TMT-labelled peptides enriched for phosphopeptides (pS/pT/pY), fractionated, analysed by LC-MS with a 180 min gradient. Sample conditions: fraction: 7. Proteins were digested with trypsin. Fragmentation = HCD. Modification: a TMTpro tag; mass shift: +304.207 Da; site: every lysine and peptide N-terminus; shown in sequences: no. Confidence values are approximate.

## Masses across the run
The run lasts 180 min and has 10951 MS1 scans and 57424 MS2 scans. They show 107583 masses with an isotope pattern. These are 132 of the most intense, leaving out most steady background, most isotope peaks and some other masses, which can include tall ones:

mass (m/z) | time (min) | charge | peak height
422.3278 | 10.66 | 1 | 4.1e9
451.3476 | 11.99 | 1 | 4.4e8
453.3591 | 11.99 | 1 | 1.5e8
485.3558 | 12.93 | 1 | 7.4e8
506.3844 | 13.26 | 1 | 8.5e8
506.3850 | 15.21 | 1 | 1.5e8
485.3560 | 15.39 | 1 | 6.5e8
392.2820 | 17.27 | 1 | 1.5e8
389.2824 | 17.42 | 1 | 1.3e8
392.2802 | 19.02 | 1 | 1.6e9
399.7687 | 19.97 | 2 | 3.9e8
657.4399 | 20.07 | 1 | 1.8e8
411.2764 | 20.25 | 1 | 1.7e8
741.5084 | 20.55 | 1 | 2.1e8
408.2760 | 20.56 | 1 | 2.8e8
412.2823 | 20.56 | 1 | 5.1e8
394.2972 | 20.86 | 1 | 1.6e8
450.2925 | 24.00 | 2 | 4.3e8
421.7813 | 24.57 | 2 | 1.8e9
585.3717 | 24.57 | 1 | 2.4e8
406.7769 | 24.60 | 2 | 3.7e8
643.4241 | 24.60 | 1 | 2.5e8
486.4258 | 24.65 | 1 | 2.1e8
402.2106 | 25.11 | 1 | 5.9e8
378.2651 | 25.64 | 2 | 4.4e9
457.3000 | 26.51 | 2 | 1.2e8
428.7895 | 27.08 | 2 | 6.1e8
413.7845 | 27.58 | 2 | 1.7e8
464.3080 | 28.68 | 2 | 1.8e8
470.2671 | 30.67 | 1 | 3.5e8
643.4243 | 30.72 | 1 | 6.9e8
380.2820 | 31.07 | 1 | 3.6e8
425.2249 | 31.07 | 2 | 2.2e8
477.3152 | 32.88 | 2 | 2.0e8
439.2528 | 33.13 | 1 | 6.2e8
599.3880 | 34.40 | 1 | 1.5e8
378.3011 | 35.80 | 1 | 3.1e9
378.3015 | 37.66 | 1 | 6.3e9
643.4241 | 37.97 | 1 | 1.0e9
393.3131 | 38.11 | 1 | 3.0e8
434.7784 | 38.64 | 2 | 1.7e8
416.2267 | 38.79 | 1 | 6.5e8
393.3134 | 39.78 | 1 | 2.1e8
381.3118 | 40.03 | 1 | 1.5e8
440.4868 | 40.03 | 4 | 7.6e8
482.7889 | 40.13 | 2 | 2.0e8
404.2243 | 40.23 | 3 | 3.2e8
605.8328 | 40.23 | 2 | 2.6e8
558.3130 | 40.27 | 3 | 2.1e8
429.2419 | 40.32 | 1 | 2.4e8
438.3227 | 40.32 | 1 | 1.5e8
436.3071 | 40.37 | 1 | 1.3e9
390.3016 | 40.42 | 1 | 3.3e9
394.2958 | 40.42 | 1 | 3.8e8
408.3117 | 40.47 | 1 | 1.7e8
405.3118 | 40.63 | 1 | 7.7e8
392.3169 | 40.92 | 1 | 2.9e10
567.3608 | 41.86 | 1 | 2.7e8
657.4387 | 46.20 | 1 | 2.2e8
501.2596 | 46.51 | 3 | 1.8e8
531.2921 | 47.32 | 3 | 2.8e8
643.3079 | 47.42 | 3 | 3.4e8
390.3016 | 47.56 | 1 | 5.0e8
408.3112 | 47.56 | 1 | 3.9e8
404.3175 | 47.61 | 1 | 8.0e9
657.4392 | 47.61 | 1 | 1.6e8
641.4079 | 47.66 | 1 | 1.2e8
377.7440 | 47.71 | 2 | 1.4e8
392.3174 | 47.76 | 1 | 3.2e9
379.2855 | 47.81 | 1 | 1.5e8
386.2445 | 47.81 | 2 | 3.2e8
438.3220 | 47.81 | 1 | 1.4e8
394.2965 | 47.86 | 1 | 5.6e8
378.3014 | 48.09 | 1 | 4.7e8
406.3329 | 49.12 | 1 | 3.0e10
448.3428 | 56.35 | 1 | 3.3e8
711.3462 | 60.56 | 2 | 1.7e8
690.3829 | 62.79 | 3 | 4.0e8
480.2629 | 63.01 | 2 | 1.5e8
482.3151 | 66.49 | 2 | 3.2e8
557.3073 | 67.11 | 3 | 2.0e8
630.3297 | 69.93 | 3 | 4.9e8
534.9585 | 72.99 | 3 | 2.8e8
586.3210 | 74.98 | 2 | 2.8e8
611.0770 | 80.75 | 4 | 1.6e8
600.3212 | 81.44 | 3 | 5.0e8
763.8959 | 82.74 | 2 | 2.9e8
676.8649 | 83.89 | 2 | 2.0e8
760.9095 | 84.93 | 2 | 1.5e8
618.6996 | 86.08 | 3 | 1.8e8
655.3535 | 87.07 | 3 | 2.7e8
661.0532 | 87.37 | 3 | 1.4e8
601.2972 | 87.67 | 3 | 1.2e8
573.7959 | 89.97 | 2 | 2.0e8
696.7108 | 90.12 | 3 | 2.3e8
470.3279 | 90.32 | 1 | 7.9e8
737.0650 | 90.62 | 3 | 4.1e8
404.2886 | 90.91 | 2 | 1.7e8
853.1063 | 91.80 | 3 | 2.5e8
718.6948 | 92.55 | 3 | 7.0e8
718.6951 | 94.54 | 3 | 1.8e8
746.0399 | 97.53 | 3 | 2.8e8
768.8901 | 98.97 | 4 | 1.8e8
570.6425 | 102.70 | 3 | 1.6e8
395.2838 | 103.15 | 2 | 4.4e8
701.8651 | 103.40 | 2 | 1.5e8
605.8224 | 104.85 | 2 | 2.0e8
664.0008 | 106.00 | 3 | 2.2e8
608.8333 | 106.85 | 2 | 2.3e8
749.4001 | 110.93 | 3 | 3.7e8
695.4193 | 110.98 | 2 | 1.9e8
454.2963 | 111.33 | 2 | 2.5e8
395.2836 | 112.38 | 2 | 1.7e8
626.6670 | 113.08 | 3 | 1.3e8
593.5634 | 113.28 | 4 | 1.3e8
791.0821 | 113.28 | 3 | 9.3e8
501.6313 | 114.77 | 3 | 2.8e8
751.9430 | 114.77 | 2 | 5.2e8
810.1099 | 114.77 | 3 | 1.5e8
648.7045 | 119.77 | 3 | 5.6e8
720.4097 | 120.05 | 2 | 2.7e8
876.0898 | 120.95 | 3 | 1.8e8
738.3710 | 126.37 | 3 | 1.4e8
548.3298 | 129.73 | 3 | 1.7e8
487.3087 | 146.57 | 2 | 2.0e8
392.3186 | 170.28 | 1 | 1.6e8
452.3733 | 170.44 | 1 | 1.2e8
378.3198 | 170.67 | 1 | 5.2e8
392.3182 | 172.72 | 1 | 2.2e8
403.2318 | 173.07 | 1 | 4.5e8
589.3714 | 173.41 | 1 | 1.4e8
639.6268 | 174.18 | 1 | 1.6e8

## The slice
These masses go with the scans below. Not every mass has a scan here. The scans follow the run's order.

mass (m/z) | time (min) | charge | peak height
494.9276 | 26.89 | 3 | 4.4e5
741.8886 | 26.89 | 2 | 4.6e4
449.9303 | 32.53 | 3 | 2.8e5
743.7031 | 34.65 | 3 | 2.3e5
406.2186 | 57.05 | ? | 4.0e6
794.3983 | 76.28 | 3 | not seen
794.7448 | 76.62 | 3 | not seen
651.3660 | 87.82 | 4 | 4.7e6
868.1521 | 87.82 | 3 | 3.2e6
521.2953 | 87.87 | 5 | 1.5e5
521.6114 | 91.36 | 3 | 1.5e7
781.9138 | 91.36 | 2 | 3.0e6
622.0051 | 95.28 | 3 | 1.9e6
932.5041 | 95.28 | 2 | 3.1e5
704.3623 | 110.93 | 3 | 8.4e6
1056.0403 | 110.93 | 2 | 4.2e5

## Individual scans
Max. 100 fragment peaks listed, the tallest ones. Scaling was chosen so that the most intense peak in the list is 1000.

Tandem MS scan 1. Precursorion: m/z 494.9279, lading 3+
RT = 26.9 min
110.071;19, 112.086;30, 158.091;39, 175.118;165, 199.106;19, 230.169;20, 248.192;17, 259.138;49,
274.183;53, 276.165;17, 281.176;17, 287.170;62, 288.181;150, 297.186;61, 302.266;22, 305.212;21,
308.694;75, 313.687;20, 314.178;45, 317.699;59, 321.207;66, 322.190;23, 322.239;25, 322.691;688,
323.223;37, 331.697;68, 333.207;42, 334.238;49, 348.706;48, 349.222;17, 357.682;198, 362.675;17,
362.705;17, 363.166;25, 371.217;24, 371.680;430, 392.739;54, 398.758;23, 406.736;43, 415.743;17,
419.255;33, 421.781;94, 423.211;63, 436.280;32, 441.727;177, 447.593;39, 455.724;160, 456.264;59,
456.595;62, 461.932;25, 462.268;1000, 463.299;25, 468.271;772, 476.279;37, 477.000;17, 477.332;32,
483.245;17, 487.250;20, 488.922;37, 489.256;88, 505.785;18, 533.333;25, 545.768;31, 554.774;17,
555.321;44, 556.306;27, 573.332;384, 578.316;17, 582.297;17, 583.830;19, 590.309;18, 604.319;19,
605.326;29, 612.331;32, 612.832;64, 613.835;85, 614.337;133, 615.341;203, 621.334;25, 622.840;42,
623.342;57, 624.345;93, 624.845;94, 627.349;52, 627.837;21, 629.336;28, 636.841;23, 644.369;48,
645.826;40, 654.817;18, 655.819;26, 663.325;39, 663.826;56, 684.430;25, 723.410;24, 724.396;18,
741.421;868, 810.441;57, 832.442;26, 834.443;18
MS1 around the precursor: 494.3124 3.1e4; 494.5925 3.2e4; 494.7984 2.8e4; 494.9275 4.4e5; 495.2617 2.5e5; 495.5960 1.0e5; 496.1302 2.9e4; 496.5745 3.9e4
Likeliest peptide: NRS[Phospho]PAPTVTR (confident, 99%)
Fragment annotation: 175.118 = y1; 276.165 = y2; 476.279 = y4; 573.332 = y5; 287.170 = y5^2+; 644.369 = y6; 322.691 = y6^2+; 741.421 = y7; 371.217 = y7^2+; 419.255 = b1; 288.181 = b2^2+; 371.680 = b3^2+; 455.724 = b5^2+; 554.774 = b7^2+; 158.091 = y1-NH3; 259.138 = y2-NH3; 555.321 = y5-H2O; 556.306 = y5-NH3; 314.178 = y6-NH3^2+; 723.410 = y7-H2O; 724.396 = y7-NH3; 362.705 = y7-NH3^2+; 810.441 = y8-H3PO4; 362.675 = b3-H2O^2+; 363.166 = b3-NH3^2+; 406.736 = b5-H3PO4^2+; 505.785 = b7-H3PO4^2+; 545.768 = b7-H2O^2+; 645.826 = b9-H2O^2+; 462.268 = precursor-H3PO4^3+; 488.922 = precursor-H2O^3+; 489.256 = precursor-NH3^3+; 199.106 = internal PT; 112.086 = immonium R-NH3; 305.212 = intact tag

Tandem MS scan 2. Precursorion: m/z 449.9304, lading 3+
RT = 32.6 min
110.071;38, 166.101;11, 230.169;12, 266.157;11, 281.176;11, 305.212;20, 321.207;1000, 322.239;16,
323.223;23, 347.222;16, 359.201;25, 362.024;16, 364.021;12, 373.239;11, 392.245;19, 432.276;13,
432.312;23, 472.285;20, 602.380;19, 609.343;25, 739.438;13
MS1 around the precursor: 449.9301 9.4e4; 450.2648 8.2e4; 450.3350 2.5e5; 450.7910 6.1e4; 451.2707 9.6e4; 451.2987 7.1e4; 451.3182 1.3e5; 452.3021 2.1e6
Likeliest peptide: SPIHHIPSR (fairly confident, 90%)
Fragment annotation: 359.201 = y3; 472.285 = y4; 609.343 = y5; 392.245 = b1; 602.380 = b3; 739.438 = b4; 110.071 = immonium H; 305.212 = intact tag

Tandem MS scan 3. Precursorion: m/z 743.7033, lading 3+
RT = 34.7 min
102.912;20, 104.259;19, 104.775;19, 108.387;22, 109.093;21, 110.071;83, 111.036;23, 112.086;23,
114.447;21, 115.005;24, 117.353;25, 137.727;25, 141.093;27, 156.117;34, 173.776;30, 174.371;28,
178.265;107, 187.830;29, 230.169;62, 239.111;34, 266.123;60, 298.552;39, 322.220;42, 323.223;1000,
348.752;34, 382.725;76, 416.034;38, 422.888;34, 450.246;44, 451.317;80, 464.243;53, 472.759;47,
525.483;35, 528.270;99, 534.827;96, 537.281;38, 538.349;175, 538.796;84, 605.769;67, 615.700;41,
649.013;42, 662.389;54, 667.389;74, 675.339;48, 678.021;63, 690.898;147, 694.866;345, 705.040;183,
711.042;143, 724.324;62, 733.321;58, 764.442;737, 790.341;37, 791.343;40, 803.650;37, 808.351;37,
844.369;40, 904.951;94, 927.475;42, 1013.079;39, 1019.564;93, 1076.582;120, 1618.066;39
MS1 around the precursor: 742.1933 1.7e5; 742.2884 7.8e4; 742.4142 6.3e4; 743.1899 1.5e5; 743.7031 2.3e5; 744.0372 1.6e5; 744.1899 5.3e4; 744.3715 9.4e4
Likeliest peptide: VSSET[Phospho]HQGPGTPESK (tentative, 55%) or VS[Phospho]SETHQGPGTPESK (doubtful, 20%) or VSS[Phospho]ETHQGPGTPESK (doubtful, 20%)
Fragment annotation, taking the likeliest candidate: 451.317 = y1; 538.349 = y2; 667.389 = y3; 764.442 = y4; 382.725 = y4^2+; 1019.564 = y7; 1076.582 = y8; 538.796 = y8^2+; 605.769 = b8^2+; 927.475 = b6-H3PO4; 464.243 = b6-H3PO4^2+; 528.270 = b7-H3PO4^2+; 724.324 = b11-H2O^2+; 711.042 = precursor-H3PO4^3+; 110.071 = immonium H

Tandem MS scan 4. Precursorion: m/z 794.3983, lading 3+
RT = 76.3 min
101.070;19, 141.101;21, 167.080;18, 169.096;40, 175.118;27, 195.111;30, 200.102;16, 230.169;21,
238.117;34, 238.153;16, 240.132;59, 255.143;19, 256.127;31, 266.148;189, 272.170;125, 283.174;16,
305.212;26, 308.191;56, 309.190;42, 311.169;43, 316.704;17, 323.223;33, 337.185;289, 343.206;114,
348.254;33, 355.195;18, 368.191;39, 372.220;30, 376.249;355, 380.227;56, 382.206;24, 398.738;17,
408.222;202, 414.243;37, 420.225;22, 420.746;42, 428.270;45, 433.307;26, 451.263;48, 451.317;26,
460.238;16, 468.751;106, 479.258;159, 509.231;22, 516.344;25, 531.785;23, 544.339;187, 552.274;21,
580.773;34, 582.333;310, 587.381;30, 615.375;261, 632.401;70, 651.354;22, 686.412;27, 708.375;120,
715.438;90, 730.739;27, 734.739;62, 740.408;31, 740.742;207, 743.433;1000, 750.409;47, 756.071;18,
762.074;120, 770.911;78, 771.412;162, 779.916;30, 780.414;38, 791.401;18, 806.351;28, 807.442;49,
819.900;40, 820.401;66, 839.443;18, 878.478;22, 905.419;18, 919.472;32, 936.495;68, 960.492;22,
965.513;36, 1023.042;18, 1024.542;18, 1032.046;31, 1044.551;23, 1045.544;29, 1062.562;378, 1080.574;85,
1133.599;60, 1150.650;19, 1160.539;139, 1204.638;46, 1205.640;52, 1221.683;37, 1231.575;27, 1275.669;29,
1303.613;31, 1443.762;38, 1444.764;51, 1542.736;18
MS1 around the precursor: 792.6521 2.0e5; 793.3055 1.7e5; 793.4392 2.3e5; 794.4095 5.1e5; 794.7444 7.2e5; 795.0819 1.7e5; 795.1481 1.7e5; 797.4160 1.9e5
Likeliest peptide: M[Oxidation]VQASS[Phospho]QSLLPPAQDRPR (doubtful, 20%) or M[Oxidation]VQAS[Phospho]SQSLLPPAQDRPR (doubtful, 20%) or M[Oxidation]VQASSQS[Phospho]LLPPAQDRPR (doubtful, 15%)
Fragment annotation, taking the likeliest candidate: 175.118 = y1; 272.170 = y2; 428.270 = y3; 839.443 = y7; 420.225 = y7^2+; 936.495 = y8; 468.751 = y8^2+; 750.409 = b4; 1542.736 = b11; 255.143 = y2-NH3; 919.472 = y8-NH3; 460.238 = y8-NH3^2+; 615.375 = b3-CH4SO; 686.412 = b4-CH4SO; 1444.764 = b11-H3PO4; 101.070 = immonium Q; 305.212 = intact tag

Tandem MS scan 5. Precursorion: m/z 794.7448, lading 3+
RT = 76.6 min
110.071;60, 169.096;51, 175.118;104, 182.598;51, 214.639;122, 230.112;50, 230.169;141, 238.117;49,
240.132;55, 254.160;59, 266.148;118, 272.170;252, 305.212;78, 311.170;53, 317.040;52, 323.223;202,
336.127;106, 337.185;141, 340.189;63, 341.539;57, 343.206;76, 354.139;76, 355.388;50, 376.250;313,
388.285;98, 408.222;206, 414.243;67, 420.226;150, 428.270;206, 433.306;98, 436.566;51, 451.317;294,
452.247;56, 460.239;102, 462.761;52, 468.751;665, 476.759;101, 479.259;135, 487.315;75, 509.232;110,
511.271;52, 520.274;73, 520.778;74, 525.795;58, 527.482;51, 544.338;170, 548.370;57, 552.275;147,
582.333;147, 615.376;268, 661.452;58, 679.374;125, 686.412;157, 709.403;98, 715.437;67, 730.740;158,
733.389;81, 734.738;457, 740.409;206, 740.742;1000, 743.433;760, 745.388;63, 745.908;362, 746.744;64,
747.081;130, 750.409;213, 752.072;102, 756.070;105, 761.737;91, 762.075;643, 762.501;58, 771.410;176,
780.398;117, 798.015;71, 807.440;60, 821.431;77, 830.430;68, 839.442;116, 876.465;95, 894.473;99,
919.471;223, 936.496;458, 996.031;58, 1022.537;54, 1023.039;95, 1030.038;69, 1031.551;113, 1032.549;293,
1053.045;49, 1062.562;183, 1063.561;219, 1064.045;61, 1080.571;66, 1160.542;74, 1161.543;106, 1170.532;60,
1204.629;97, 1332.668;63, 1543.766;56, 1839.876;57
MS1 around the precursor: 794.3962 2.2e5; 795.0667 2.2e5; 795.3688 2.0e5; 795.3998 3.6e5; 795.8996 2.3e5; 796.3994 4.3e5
Likeliest peptide: M[Oxidation]VQAS[Phospho]SQSLLPPAQDRPR at M+1 (doubtful, 35%) or M[Oxidation]VQASS[Phospho]QSLLPPAQDRPR at M+1 (doubtful, 25%) or M[Oxidation]VQASSQS[Phospho]LLPPAQDRPR at M+1 (doubtful, 10%)
Fragment annotation, taking the likeliest candidate: 175.118 = y1; 272.170 = y2; 428.270 = y3; 214.639 = y3^2+; 839.442 = y7; 420.226 = y7^2+; 936.496 = y8; 468.751 = y8^2+; 452.247 = b1; 679.374 = b3; 750.409 = b4; 254.160 = y2-H2O; 821.431 = y7-H2O; 919.471 = y8-NH3; 460.239 = y8-NH3^2+; 1032.549 = y9-NH3; 487.315 = b2-CH4SO; 615.376 = b3-CH4SO; 686.412 = b4-CH4SO; 733.389 = b4-NH3; 761.737 = precursor-H3PO4^3+; 266.148 = internal PPA; 509.232 = internal PPAQD; 305.212 = intact tag; 762.075 = precursor-H3PO4^3+ isotope

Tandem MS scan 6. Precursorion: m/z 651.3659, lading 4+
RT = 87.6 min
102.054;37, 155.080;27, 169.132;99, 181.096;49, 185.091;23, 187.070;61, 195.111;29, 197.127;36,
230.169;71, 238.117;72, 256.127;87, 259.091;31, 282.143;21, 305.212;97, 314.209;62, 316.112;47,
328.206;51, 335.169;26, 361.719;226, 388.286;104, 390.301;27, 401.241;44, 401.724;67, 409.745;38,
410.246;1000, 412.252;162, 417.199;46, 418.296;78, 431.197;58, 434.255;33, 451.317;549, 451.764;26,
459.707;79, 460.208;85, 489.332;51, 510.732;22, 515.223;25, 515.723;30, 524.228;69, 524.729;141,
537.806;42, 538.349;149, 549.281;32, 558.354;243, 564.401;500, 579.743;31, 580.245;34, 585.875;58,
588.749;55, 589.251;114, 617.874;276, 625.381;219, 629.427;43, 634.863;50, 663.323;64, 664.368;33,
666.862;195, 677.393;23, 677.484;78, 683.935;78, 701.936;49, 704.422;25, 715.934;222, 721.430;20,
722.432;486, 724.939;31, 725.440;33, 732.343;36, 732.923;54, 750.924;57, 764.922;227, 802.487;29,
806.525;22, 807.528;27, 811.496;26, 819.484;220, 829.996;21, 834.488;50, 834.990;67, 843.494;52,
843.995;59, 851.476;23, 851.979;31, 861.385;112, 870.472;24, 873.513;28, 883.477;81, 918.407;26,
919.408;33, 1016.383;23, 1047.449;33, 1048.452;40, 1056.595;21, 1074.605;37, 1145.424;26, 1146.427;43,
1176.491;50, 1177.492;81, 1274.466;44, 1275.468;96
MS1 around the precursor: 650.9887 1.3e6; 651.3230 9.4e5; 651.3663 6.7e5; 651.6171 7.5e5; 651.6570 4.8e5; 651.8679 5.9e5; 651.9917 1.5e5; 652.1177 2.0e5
Likeliest peptide: LAS[Phospho]PM[Oxidation]KPVPGTPPSSK (confident, 99%)
Fragment annotation: 451.317 = y1; 538.349 = y2; 625.381 = y3; 722.432 = y4; 361.719 = y4^2+; 819.484 = y5; 410.246 = y5^2+; 1074.605 = y8; 537.806 = y8^2+; 418.296 = b1; 489.332 = b2; 666.862 = b6^2+; 764.922 = b8^2+; 704.422 = y4-H2O; 401.241 = y5-H2O^2+; 451.764 = y6-H2O^2+; 1056.595 = y8-H2O; 558.354 = b3-H3PO4; 617.874 = b6-H3PO4^2+; 715.934 = b8-H3PO4^2+; 843.494 = b11-H3PO4^2+; 883.477 = b11-H2O^2+; 390.301 = a1; 155.080 = internal PG; 169.132 = internal PV-CO; 185.091 = internal PS; 195.111 = internal PP; 197.127 = internal PV; 238.117 = internal PGT-H2O; 256.127 = internal PGT; 282.143 = internal PPS; 629.427 = internal KPV; 677.393 = internal PM[Oxidation]K; 873.513 = internal PM[Oxidation]KPV; 305.212 = intact tag; 843.995 = b11-H3PO4^2+ isotope

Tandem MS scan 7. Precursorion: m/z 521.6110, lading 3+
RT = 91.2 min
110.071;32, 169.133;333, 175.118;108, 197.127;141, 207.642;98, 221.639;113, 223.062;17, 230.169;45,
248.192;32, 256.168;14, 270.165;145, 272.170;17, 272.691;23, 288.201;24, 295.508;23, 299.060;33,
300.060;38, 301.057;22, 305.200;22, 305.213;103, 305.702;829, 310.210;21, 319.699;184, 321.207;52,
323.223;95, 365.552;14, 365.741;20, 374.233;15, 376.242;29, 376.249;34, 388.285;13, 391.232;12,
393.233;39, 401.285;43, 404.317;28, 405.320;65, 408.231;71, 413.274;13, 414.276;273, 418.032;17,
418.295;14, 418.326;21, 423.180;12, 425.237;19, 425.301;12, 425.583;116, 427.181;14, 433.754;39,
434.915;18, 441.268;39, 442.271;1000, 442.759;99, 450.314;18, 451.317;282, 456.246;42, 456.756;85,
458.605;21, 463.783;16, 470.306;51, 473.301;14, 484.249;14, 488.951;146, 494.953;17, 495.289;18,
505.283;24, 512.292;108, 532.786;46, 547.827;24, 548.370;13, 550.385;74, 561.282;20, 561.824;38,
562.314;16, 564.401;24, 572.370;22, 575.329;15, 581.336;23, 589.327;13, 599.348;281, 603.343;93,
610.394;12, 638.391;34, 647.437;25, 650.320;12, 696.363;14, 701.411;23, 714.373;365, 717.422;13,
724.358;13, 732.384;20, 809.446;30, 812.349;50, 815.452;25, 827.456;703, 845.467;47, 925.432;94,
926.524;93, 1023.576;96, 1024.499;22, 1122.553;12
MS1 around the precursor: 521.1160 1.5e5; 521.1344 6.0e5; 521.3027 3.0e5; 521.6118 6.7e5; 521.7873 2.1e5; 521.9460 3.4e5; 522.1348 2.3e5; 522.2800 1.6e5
Likeliest peptide: HPVLDES[Phospho]LIR (confident, 99%)
Fragment annotation: 175.118 = y1; 288.201 = y2; 401.285 = y3; 812.349 = y6; 925.432 = y7; 1024.499 = y8; 561.282 = y9^2+; 442.271 = b1; 221.639 = b1^2+; 270.165 = b2^2+; 638.391 = b3; 319.699 = b3^2+; 376.242 = b4^2+; 433.754 = b5^2+; 470.306 = y4-H3PO4; 599.348 = y5-H3PO4; 714.373 = y6-H3PO4; 827.456 = y7-H3PO4; 926.524 = y8-H3PO4; 1023.576 = y9-H3PO4; 512.292 = y9-H3PO4^2+; 532.786 = b7-H3PO4^2+; 589.327 = b8-H3PO4^2+; 414.276 = a1; 610.394 = a3; 488.951 = precursor-H3PO4^3+; 169.133 = internal PV-CO; 197.127 = internal PV; 310.210 = internal PVL; 425.237 = internal PVLD; 110.071 = immonium H; 305.213 = intact tag

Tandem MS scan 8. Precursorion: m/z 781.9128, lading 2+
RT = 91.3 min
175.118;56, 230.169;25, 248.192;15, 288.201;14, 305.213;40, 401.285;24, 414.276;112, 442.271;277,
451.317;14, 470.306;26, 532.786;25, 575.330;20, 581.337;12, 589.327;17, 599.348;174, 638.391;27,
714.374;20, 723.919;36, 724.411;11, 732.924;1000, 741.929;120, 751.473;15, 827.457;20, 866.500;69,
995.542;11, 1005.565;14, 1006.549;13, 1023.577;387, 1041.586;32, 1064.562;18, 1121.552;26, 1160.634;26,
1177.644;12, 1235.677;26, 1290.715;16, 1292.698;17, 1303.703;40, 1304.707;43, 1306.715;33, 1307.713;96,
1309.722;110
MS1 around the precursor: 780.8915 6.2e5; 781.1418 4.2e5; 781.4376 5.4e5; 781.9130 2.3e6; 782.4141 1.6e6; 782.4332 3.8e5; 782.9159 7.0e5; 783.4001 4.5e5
The same neutral mass as scan 7, in a different charge state and at about the same time. Shared peaks include that scan's b1, b3, y1, y2 and y3.
Likeliest peptide: HPVLDES[Phospho]LIR (confident, 99%)
Fragment annotation: 175.118 = y1; 288.201 = y2; 401.285 = y3; 1121.552 = y9; 442.271 = b1; 638.391 = b3; 751.473 = b4; 866.500 = b5; 995.542 = b6; 470.306 = y4-H3PO4; 599.348 = y5-H3PO4; 714.374 = y6-H3PO4; 827.457 = y7-H3PO4; 1023.577 = y9-H3PO4; 1064.562 = b7-H3PO4; 532.786 = b7-H3PO4^2+; 1177.644 = b8-H3PO4; 589.327 = b8-H3PO4^2+; 414.276 = a1; 732.924 = precursor-H3PO4^2+; 305.213 = intact tag

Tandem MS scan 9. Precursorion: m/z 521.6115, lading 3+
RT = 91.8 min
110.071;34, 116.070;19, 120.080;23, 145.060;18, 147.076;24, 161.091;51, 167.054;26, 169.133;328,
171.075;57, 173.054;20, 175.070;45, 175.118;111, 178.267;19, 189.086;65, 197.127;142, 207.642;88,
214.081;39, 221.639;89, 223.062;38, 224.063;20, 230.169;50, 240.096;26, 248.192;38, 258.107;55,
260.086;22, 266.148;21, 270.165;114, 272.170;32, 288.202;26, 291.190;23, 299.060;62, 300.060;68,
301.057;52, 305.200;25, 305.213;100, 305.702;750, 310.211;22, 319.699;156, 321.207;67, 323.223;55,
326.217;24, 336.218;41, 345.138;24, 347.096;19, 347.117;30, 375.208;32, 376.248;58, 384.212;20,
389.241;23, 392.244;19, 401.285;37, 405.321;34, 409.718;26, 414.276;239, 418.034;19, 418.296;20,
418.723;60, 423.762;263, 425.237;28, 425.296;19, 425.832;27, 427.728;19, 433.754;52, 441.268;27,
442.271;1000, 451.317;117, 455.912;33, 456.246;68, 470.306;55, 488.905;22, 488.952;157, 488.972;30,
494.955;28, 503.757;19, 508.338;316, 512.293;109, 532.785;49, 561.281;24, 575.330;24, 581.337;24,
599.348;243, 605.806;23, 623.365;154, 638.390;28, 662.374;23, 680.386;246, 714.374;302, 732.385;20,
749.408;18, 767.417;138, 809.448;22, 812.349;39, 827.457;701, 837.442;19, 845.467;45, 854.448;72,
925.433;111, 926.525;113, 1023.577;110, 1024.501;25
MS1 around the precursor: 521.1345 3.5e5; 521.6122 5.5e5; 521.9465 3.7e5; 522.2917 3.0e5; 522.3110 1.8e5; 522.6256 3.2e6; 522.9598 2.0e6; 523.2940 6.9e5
Same precursor as scan 7. Recurring here: that scan's b5^2+, y1, y2, y3, y6, y7, y8 and y9^2+.
Likeliest peptide: HPVLDES[Phospho]LIR (confident, 99%)
Fragment annotation: 175.118 = y1; 288.202 = y2; 401.285 = y3; 812.349 = y6; 925.433 = y7; 1024.501 = y8; 561.281 = y9^2+; 442.271 = b1; 221.639 = b1^2+; 270.165 = b2^2+; 638.390 = b3; 319.699 = b3^2+; 433.754 = b5^2+; 470.306 = y4-H3PO4; 599.348 = y5-H3PO4; 714.374 = y6-H3PO4; 827.457 = y7-H3PO4; 926.525 = y8-H3PO4; 1023.577 = y9-H3PO4; 512.293 = y9-H3PO4^2+; 532.785 = b7-H3PO4^2+; 414.276 = a1; 488.952 = precursor-H3PO4^3+; 169.133 = internal PV-CO; 197.127 = internal PV; 310.211 = internal PVL; 425.237 = internal PVLD; 110.071 = immonium H; 305.213 = intact tag

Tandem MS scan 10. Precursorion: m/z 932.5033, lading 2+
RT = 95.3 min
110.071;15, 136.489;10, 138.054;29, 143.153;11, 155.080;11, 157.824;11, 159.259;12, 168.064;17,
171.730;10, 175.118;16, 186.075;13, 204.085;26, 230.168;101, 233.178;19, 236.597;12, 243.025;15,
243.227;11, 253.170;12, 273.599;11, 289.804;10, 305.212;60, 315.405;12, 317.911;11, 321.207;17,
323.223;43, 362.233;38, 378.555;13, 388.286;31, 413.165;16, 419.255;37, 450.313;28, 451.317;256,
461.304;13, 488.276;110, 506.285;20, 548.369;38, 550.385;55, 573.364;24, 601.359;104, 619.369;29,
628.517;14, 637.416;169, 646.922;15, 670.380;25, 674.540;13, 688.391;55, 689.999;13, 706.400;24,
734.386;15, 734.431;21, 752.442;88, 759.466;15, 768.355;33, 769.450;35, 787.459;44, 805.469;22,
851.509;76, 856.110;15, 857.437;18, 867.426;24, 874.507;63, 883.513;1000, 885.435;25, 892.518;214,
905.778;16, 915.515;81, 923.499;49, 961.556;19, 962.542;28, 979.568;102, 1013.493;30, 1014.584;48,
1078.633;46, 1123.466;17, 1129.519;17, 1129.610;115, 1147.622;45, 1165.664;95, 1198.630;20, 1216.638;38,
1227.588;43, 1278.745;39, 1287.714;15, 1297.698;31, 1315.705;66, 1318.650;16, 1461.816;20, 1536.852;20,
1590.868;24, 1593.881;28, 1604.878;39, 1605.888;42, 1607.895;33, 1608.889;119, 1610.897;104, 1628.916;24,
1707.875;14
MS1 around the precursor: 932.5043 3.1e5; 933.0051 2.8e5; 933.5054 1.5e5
Likeliest peptide: GGSIS[Phospho]VQVN[Deamidated]SVK (fairly confident, 90%)
Fragment annotation: 451.317 = y1; 550.385 = y2; 637.416 = y3; 752.442 = y4; 851.509 = y5; 979.568 = y6; 1078.633 = y7; 362.233 = b1; 419.255 = b2; 506.285 = b3; 619.369 = b4; 885.435 = b6; 1013.493 = b7; 1227.588 = b9; 734.431 = y4-H2O; 961.556 = y6-H2O; 962.542 = y6-NH3; 488.276 = b3-H2O; 601.359 = b4-H2O; 688.391 = b5-H3PO4; 768.355 = b5-H2O; 787.459 = b6-H3PO4; 867.426 = b6-H2O; 915.515 = b7-H3PO4; 1014.584 = b8-H3PO4; 1129.610 = b9-H3PO4; 1216.638 = b10-H3PO4; 1315.705 = b11-H3PO4; 857.437 = a6; 883.513 = precursor-H3PO4^2+; 923.499 = precursor-H2O^2+; 305.212 = intact tag

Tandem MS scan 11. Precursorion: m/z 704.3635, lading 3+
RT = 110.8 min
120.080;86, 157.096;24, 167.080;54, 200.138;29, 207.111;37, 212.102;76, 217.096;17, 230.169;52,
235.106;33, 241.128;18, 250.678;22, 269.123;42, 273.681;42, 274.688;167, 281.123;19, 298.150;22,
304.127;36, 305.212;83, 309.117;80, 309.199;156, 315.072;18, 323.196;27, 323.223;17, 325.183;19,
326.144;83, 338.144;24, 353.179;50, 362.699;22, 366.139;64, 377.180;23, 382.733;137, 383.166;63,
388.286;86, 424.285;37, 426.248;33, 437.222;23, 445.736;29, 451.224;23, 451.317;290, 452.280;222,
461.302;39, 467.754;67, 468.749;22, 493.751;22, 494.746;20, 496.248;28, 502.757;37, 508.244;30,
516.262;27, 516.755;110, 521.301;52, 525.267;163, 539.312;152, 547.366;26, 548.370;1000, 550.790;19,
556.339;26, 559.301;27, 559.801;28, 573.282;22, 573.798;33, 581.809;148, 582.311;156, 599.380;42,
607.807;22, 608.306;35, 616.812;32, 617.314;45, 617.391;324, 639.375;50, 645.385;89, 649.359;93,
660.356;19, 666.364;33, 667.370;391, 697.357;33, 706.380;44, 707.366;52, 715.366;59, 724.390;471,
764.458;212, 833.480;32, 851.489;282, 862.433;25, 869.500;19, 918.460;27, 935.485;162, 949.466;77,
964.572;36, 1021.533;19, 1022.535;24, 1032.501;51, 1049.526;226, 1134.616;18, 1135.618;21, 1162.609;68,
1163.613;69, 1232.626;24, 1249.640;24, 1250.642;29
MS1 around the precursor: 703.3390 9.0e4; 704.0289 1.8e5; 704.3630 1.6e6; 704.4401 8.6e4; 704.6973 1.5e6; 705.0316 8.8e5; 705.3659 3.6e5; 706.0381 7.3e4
Likeliest peptide: FSQGPNNISFS[Phospho]PK (confident, 99%)
Fragment annotation: 451.317 = y1; 548.370 = y2; 274.688 = y2^2+; 715.366 = y3; 862.433 = y4; 949.466 = y5; 452.280 = b1; 539.312 = b2; 667.370 = b3; 724.390 = b4; 935.485 = b6; 1049.526 = b7; 1162.609 = b8; 1249.640 = b9; 617.391 = y3-H3PO4; 697.357 = y3-H2O; 309.199 = y3-H3PO4^2+; 764.458 = y4-H3PO4; 382.733 = y4-H3PO4^2+; 851.489 = y5-H3PO4; 426.248 = y5-H3PO4^2+; 964.572 = y6-H3PO4; 521.301 = b2-H2O; 649.359 = b3-H2O; 706.380 = b4-H2O; 707.366 = b4-NH3; 918.460 = b6-NH3; 1032.501 = b7-NH3; 1232.626 = b9-NH3; 424.285 = a1; 639.375 = a3; 1021.533 = a7; 1134.616 = a8; 207.111 = internal SF-CO; 212.102 = internal PN; 217.096 = internal SF-H2O; 235.106 = internal SF; 269.123 = internal GPN; 315.072 = internal FS[Phospho]; 326.144 = internal PNN; 383.166 = internal GPNN; 120.080 = immonium F; 305.212 = intact tag; 1022.535 = a7 isotope; 1135.618 = a8 isotope; 1163.613 = b8 isotope; 1250.642 = b9 isotope

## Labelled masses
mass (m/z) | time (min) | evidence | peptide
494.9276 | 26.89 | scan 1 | NRS[Phospho]PAPTVTR
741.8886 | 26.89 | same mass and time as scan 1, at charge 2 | NRS[Phospho]PAPTVTR
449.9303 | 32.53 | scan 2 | SPIHHIPSR
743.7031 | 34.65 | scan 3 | VSSET[Phospho]HQGPGTPESK (site uncertain)
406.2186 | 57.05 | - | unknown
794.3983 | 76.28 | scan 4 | M[Oxidation]VQASS[Phospho]QSLLPPAQDRPR (only a guess)
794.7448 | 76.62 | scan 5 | M[Oxidation]VQAS[Phospho]SQSLLPPAQDRPR at M+1 (only a guess)
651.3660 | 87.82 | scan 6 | LAS[Phospho]PM[Oxidation]KPVPGTPPSSK
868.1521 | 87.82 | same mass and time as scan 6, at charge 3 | LAS[Phospho]PM[Oxidation]KPVPGTPPSSK
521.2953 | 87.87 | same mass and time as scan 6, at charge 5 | LAS[Phospho]PM[Oxidation]KPVPGTPPSSK
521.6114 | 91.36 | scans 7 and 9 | HPVLDES[Phospho]LIR
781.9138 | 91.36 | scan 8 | HPVLDES[Phospho]LIR
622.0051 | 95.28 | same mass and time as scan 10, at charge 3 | GGSIS[Phospho]VQVN[Deamidated]SVK
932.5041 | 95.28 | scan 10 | GGSIS[Phospho]VQVN[Deamidated]SVK
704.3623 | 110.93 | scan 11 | FSQGPNNISFS[Phospho]PK
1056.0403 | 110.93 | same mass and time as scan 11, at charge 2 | FSQGPNNISFS[Phospho]PK